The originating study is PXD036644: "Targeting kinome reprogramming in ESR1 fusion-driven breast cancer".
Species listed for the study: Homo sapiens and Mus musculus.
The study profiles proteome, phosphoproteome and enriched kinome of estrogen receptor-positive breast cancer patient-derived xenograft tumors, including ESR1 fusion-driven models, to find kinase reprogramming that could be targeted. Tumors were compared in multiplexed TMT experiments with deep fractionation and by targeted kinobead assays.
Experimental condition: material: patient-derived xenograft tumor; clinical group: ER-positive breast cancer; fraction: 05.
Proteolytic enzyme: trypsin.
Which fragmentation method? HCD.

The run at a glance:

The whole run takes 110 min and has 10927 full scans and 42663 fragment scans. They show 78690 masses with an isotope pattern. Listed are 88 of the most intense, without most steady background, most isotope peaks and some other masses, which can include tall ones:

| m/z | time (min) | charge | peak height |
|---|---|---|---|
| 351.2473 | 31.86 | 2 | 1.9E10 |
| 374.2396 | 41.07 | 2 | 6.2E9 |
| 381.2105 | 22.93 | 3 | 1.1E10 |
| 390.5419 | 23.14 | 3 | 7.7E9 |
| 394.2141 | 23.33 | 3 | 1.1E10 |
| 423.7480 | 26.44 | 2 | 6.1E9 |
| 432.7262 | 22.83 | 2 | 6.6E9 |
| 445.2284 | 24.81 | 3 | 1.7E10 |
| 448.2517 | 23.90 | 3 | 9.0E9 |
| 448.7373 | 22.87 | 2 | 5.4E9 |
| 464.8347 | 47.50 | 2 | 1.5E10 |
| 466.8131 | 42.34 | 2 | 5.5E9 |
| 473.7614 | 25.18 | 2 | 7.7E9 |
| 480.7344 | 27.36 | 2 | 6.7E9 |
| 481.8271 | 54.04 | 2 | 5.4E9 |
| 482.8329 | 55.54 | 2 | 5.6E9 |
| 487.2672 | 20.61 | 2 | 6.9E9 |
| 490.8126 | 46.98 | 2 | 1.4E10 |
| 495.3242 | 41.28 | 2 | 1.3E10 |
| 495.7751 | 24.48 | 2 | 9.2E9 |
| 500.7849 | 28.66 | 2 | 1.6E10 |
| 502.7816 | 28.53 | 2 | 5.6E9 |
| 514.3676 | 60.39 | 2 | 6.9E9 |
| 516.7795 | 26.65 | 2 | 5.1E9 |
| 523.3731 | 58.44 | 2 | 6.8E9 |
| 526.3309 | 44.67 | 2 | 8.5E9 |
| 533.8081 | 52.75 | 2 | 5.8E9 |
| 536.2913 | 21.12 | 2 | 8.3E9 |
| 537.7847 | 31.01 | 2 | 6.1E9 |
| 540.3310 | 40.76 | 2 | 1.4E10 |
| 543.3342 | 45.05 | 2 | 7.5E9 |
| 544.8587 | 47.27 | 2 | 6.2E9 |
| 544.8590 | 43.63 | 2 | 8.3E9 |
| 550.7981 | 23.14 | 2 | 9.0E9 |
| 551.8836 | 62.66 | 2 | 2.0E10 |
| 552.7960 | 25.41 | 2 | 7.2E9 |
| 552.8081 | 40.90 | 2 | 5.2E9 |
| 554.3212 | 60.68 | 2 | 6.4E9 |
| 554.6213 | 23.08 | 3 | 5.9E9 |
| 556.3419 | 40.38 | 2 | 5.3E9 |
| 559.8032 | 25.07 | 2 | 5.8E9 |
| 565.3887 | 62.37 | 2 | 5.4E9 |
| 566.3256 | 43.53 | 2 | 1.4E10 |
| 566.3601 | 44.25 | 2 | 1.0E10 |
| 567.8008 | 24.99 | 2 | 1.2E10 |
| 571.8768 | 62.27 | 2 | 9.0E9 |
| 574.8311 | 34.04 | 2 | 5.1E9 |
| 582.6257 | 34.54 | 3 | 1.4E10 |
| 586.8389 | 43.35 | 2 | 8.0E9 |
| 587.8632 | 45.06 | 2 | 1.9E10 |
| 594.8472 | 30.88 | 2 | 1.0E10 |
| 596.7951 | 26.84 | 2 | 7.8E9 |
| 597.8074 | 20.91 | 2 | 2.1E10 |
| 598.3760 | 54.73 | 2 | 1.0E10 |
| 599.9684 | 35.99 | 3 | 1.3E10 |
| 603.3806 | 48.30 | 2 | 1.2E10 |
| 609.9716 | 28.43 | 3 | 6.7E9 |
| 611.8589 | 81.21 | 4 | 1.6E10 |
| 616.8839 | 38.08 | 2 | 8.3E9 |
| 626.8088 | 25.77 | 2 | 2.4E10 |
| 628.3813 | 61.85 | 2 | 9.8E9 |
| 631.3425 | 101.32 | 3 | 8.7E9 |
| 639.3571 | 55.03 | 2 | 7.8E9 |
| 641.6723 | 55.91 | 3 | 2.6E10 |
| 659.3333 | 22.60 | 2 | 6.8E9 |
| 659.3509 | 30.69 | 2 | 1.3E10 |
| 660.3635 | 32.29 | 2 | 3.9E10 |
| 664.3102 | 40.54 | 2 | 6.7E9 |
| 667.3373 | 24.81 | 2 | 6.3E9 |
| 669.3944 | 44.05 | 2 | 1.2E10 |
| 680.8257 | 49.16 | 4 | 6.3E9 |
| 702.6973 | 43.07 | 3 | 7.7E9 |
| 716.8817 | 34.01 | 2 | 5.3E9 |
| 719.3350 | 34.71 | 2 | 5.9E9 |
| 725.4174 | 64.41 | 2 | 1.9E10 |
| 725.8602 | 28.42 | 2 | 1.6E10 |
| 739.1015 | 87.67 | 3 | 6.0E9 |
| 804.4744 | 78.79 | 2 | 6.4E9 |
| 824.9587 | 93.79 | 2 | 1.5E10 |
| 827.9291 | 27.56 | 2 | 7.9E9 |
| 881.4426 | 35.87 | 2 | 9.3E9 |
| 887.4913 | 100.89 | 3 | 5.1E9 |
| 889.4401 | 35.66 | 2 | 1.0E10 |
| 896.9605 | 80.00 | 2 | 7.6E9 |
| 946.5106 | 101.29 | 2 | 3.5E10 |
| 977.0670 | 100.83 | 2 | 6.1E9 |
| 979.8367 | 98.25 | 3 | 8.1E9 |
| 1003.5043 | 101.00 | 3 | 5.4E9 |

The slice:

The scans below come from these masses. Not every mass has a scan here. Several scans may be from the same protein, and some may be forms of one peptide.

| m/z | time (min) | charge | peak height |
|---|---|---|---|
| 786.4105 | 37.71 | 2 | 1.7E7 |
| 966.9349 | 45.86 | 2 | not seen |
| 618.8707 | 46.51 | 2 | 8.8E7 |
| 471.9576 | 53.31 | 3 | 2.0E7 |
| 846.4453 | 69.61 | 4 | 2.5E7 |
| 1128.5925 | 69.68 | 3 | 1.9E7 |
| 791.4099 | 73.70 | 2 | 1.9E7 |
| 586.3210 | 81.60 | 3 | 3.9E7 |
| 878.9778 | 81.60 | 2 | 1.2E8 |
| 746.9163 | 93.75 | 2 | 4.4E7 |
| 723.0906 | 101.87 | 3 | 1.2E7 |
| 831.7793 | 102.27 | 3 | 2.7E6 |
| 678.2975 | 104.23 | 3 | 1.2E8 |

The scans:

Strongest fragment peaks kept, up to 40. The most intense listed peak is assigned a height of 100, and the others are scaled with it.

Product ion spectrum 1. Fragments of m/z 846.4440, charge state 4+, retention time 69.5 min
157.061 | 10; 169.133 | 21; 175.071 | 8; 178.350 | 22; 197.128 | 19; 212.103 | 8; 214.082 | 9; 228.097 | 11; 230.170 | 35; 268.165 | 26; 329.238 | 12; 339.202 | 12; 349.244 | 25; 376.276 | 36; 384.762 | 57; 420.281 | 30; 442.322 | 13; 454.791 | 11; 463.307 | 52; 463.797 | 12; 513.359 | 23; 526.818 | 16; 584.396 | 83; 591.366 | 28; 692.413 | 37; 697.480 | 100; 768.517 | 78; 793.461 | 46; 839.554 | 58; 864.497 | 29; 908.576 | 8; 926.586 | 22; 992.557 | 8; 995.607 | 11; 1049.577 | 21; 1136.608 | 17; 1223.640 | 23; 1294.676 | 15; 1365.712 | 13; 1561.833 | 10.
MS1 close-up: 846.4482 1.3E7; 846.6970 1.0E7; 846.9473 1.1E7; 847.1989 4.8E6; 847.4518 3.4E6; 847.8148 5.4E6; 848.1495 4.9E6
Fragment matches: 376.276: y1, 463.307: y2, 591.366: y3, 692.413: y4, 793.461: y5, 864.497: y6, 992.557: y7, 1049.577: y8, 1136.608: y9, 1223.640: y10, 1294.676: y11, 1365.712: y12, 1561.833: y14, 329.238: b1, 442.322: b2, 513.359: b3, 584.396: b4, 697.480: b5, 768.517: b6, 839.554: b7, 926.586: b8, 908.576: b8-H2O, 995.607: b9-H2O, 157.061: SS-H2O internal, 169.133: PV-CO internal, 175.071: SS internal, 197.128: PV internal, 268.165: APV internal, 339.202: APVA internal, 230.170: whole tag
Rank 1: (tmt)-VLAALAASSGSSSASSSSAPVAASSGQATTQSK(tmt)
Conf.: secure, 99%
Other candidates: none close

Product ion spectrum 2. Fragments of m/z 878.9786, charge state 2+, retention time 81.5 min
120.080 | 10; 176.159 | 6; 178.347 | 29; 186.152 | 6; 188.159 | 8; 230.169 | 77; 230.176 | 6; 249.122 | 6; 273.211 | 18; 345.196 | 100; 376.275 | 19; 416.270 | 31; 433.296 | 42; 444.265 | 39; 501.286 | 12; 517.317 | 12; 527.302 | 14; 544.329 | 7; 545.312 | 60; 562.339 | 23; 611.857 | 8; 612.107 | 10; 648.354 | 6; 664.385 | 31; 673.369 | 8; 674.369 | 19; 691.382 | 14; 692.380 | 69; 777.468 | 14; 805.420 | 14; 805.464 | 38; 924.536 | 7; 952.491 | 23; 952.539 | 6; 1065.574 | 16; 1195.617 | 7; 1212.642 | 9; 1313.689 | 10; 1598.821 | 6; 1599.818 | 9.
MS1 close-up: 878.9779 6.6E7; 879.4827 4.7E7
Fragment matches: 376.275: y1, 433.296: y2, 562.339: y3, 691.382: y4, 805.420: y5, 952.491: y6, 1065.574: y7, 1212.642: y8, 1313.689: y9, 345.196: b1, 444.265: b2, 545.312: b3, 692.380: b4, 805.464: b5, 952.539: b6, 1195.617: b8, 544.329: y3-H2O, 673.369: y4-H2O, 527.302: b3-H2O, 674.369: b4-H2O, 416.270: a2, 517.317: a3, 664.385: a4, 777.468: a5, 924.536: a6, 249.122: TF internal, 120.080: immonium F, 230.169: whole tag
Rank 1: (tmt)-DVTFLFNEEGK(tmt)
Conf.: secure, 99%
Other candidates: none close

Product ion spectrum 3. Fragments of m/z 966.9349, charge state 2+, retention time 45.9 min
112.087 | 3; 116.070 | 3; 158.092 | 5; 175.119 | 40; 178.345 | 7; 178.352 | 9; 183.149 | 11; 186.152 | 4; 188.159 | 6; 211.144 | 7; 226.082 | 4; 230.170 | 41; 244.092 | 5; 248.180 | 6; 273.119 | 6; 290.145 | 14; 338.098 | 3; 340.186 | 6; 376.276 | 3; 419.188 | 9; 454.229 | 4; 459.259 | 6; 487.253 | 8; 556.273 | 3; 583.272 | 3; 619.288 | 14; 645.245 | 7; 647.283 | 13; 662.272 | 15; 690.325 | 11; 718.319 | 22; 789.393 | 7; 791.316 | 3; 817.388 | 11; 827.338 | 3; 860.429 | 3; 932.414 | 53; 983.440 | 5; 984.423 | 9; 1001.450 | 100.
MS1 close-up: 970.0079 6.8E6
Fragment matches: 175.119: y1, 290.145: y2, 419.188: y3, 662.272: y5, 791.316: y6, 1001.450: y8, 487.253: b2, 647.283: b3, 718.319: b4, 817.388: b5, 932.414: b6, 158.092: y1-NH3, 273.119: y2-NH3, 645.245: y5-NH3, 983.440: y8-H2O, 984.423: y8-NH3, 459.259: a2, 619.288: a3, 690.325: a4, 789.393: a5, 183.149: PI-CO internal, 211.144: PI internal, 226.082: EN-H2O internal, 244.092: EN internal, 340.186: PIE internal, 454.229: PIEN internal, 583.272: PIENE internal, 112.087: immonium R-NH3, 230.170: whole tag
Rank 1: (tmt)-PC(cam)C(cam)AVDPIENEEDR
Conf.: secure, 99%
Other candidates: none close

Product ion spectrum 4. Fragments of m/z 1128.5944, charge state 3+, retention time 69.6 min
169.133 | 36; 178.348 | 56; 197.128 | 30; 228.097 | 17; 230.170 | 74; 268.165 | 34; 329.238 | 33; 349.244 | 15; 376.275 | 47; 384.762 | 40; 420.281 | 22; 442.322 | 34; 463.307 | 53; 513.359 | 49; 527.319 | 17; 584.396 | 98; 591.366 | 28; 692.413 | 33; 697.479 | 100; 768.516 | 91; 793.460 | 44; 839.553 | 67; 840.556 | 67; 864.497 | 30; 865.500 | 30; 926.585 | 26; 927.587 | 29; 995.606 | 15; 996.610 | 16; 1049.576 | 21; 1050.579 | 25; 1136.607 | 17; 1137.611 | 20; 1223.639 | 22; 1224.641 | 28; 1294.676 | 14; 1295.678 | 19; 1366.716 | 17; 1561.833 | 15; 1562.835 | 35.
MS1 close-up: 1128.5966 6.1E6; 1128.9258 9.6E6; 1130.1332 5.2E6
Fragment matches: 376.275: y1, 463.307: y2, 591.366: y3, 692.413: y4, 793.460: y5, 864.497: y6, 1049.576: y8, 1136.607: y9, 1223.639: y10, 1294.676: y11, 1561.833: y14, 329.238: b1, 442.322: b2, 513.359: b3, 584.396: b4, 697.479: b5, 768.516: b6, 839.553: b7, 926.585: b8, 995.606: b9-H2O, 169.133: PV-CO internal, 197.128: PV internal, 268.165: APV internal, 230.170: whole tag, 840.556: b7 M+1, 865.500: y6 M+1, 927.587: b8 M+1, 996.610: b9-H2O M+1, 1050.579: y8 M+1, 1137.611: y9 M+1, 1224.641: y10 M+1, 1295.678: y11 M+1, 1562.835: y14 M+1
Rank 1: (tmt)-VLAALAASSGSSSASSSSAPVAASSGQATTQSK(tmt) isolated at M+1
Conf.: secure, 99%
Other candidates: none close

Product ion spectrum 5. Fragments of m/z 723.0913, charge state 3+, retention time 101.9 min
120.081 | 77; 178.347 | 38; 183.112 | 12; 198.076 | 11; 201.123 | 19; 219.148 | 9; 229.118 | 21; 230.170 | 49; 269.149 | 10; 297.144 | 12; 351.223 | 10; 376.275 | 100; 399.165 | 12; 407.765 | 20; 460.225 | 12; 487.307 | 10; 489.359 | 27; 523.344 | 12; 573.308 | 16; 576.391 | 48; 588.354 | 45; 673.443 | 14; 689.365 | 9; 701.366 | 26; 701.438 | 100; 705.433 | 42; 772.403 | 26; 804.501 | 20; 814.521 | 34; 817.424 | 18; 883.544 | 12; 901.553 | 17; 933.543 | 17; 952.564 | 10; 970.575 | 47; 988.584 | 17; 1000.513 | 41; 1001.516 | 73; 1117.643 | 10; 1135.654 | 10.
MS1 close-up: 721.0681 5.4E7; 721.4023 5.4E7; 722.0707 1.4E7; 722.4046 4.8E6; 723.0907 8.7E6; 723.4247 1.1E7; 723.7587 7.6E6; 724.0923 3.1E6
Fragment matches: 376.275: y1, 489.359: y2, 576.391: y3, 705.433: y4, 804.501: y5, 933.543: y6, 588.354: b4, 701.438: b5, 814.521: b6, 901.553: b7, 988.584: b8, 1135.654: b9, 883.544: b7-H2O, 970.575: b8-H2O, 1117.643: b9-H2O, 673.443: a5, 183.112: LS-H2O internal, 201.123: LS internal, 229.118: VE internal, 120.081: immonium F, 230.170: whole tag
Rank 1: (tmt)-SLTGLLSSFVEVESIK(tmt)
Conf.: secure, 99%
Other candidates: none close

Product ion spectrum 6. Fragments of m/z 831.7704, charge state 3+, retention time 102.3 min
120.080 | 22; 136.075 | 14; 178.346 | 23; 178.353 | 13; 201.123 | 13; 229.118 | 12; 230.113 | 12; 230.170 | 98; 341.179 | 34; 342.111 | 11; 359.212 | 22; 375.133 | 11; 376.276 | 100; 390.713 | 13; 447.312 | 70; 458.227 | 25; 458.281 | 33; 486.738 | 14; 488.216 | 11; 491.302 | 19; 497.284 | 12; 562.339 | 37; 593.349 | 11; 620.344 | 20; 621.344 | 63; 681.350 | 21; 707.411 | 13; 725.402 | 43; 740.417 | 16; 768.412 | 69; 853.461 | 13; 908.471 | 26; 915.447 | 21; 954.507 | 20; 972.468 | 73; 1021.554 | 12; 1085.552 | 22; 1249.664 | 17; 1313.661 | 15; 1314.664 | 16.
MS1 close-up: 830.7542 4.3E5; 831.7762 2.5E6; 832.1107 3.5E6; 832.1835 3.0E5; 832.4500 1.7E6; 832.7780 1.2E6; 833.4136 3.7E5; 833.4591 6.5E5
Fragment matches: 681.350: b5, 341.179: b5++, 390.713: b6++, 120.080: immonium F, 136.075: immonium Y, 230.170: whole tag
Rank 1: (tmt)-GHAADVFEAYTQLLTEMVLR
Conf.: uncertain, 60%
Other candidates: none close

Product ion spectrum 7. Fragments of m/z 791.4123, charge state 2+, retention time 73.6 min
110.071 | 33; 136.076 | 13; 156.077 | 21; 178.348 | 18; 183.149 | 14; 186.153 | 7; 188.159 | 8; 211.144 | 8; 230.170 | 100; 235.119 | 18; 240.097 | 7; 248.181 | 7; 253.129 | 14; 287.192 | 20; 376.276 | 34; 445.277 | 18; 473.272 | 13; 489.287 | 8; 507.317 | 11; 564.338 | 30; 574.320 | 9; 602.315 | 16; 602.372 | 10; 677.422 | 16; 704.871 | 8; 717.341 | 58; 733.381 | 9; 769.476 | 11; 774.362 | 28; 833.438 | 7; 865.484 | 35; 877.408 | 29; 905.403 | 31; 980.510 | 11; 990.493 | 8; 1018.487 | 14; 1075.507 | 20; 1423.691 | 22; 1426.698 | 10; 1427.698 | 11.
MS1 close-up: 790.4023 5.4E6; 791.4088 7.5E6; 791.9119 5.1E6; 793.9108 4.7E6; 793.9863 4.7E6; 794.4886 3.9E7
Fragment matches: 376.276: y1, 507.317: y2, 564.338: y3, 677.422: y4, 865.484: y6, 980.510: y7, 287.192: b1, 473.272: b2, 602.315: b3, 717.341: b4, 774.362: b5, 905.403: b6, 1018.487: b7, 1075.507: b8, 445.277: a2, 574.320: a3, 877.408: a6, 990.493: a7, 230.170: whole tag
Rank 1: (tmt)-GWEDGMLGMK(tmt)
Conf.: secure, 99%
Other candidates: none close

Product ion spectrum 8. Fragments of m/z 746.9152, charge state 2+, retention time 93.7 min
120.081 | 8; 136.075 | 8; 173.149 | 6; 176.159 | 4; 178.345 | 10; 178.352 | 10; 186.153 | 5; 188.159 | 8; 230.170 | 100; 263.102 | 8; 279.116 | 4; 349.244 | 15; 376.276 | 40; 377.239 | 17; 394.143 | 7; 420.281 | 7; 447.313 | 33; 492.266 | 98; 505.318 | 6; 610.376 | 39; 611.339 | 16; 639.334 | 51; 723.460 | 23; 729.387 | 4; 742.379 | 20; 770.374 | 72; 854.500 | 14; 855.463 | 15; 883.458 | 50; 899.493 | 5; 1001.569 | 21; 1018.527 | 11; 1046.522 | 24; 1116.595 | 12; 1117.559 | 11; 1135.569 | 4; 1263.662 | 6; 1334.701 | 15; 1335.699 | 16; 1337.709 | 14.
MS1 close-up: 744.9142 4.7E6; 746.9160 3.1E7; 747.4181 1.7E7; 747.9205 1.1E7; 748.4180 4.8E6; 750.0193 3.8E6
Fragment matches: 376.276: y1, 447.313: y2, 610.376: y3, 723.460: y4, 854.500: y5, 1001.569: y6, 1116.595: y7, 377.239: b1, 492.266: b2, 639.334: b3, 770.374: b4, 883.458: b5, 1046.522: b6, 1117.559: b7, 349.244: a1, 611.339: a3, 742.379: a4, 855.463: a5, 1018.527: a6, 263.102: DF internal, 279.116: FM internal, 394.143: DFM internal, 120.081: immonium F, 136.075: immonium Y, 230.170: whole tag
Rank 1: (tmt)-FDFMLYAK(tmt)
Conf.: secure, 99%
Other candidates: none close

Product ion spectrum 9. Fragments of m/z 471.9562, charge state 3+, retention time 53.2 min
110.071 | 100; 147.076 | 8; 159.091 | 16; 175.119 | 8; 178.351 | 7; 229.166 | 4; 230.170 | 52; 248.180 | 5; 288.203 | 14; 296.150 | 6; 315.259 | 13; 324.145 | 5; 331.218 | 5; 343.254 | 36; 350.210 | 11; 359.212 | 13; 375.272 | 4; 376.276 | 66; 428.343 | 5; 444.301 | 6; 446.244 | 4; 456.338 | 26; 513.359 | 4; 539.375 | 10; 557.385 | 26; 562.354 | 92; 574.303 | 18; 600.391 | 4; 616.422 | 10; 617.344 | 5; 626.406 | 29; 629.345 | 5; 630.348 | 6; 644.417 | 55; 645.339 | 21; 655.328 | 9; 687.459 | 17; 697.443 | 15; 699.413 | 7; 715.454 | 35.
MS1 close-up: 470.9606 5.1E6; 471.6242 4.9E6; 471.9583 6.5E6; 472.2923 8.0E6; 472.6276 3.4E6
Fragment matches: 376.276: y1, 562.354: y2, 699.413: y3, 350.210: y3++, 343.254: b1, 456.338: b2, 557.385: b3, 644.417: b4, 715.454: b5, 539.375: b3-H2O, 626.406: b4-H2O, 697.443: b5-H2O, 315.259: a1, 428.343: a2, 616.422: a4, 687.459: a5, 296.150: HW-CO internal, 324.145: HW internal, 110.071: immonium H, 159.091: immonium W, 230.170: whole tag
Rank 1: (tmt)-LITSAHWK(tmt)
Conf.: secure, 99%
Other candidates: none close

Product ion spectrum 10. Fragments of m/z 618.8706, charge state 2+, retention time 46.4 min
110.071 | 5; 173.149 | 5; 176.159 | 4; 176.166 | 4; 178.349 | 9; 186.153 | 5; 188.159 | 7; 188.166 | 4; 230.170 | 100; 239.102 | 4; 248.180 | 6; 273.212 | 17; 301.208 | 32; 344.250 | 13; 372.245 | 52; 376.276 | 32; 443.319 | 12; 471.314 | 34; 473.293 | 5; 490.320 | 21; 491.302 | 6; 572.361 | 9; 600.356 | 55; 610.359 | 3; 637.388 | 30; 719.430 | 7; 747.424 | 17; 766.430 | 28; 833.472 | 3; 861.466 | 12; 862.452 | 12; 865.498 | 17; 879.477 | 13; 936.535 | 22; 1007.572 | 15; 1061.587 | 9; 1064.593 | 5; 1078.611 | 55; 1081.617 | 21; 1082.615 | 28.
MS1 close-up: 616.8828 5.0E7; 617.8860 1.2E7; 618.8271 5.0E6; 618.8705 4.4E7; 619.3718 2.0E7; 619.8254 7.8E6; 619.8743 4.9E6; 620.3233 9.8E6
Fragment matches: 376.276: y1, 490.320: y2, 637.388: y3, 766.430: y4, 865.498: y5, 936.535: y6, 301.208: b1, 372.245: b2, 471.314: b3, 600.356: b4, 747.424: b5, 861.466: b6, 473.293: y2-NH3, 273.212: a1, 344.250: a2, 443.319: a3, 572.361: a4, 719.430: a5, 833.472: a6, 610.359: precursor-NH3++, 230.170: whole tag
Rank 1: (tmt)-AAVEFNK(tmt)
Conf.: secure, 99%
Other candidates: none close

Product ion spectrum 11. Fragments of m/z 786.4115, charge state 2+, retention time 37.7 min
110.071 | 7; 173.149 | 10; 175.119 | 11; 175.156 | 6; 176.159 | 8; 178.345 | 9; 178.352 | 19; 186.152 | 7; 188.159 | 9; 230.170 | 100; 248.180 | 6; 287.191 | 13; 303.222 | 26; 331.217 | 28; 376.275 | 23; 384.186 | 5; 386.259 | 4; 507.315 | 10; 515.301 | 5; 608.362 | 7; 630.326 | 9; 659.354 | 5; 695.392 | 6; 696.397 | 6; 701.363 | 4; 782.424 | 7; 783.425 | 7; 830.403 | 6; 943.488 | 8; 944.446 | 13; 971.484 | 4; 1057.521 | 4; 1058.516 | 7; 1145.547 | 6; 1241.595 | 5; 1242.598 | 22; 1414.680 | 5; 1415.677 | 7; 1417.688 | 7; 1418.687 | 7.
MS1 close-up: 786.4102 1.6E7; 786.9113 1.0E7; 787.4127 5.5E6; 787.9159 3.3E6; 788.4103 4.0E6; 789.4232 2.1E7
Fragment matches: 376.275: y1, 507.315: y2, 608.362: y3, 695.392: y4, 782.424: y5, 1057.521: y8, 1241.595: y10, 331.217: b1, 515.301: b3, 659.354: b5, 303.222: a1, 230.170: whole tag
Rank 1: (tmt)-TPSSGMSSTMK(tmt)
Conf.: secure, 99%
Other candidates: none close

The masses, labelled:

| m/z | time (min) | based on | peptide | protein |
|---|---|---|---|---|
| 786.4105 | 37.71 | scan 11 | (tmt)-TPSSGMSSTMK(tmt) | UBR4 |
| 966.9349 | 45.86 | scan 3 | (tmt)-PC(cam)C(cam)AVDPIENEEDR | UBR4 |
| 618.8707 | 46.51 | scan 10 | (tmt)-AAVEFNK(tmt) | FKBP15 |
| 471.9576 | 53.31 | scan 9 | (tmt)-LITSAHWK(tmt) | UBR4 |
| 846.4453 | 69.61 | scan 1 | (tmt)-VLAALAASSGSSSASSSSAPVAASSGQATTQSK(tmt) | UBR4 |
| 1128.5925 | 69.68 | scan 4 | (tmt)-VLAALAASSGSSSASSSSAPVAASSGQATTQSK(tmt) isolated at M+1 | UBR4 |
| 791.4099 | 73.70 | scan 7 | (tmt)-GWEDGMLGMK(tmt) | FKBP15 |
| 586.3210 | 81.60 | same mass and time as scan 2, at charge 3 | (tmt)-DVTFLFNEEGK(tmt) | UBR4 |
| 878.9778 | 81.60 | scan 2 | (tmt)-DVTFLFNEEGK(tmt) | UBR4 |
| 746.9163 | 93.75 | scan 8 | (tmt)-FDFMLYAK(tmt) | UBR4 |
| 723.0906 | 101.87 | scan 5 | (tmt)-SLTGLLSSFVEVESIK(tmt) | UBR4 |
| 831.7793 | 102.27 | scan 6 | (tmt)-GHAADVFEAYTQLLTEMVLR (uncertain) | UBR4, if the peptide is right |
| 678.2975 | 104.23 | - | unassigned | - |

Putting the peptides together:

- Scans 1, 2, 3, 4, 5, 8, 9 and 11: 7 peptides of E3 ubiquitin-protein ligase UBR4 (UBR4, Q5T4S7). These scans cover residues 1731-1741, 2048-2058, 3332-3364, 3711-3732, 4190-4197 and 4240-4255 of its 5183 residues. Scan 6 may belong here too.
- Scans 7 and 10: 2 peptides of FK506-binding protein 15 (FKBP15, Q5T1M5). These scans cover residues 159-165 and 240-249 of its 1219 residues.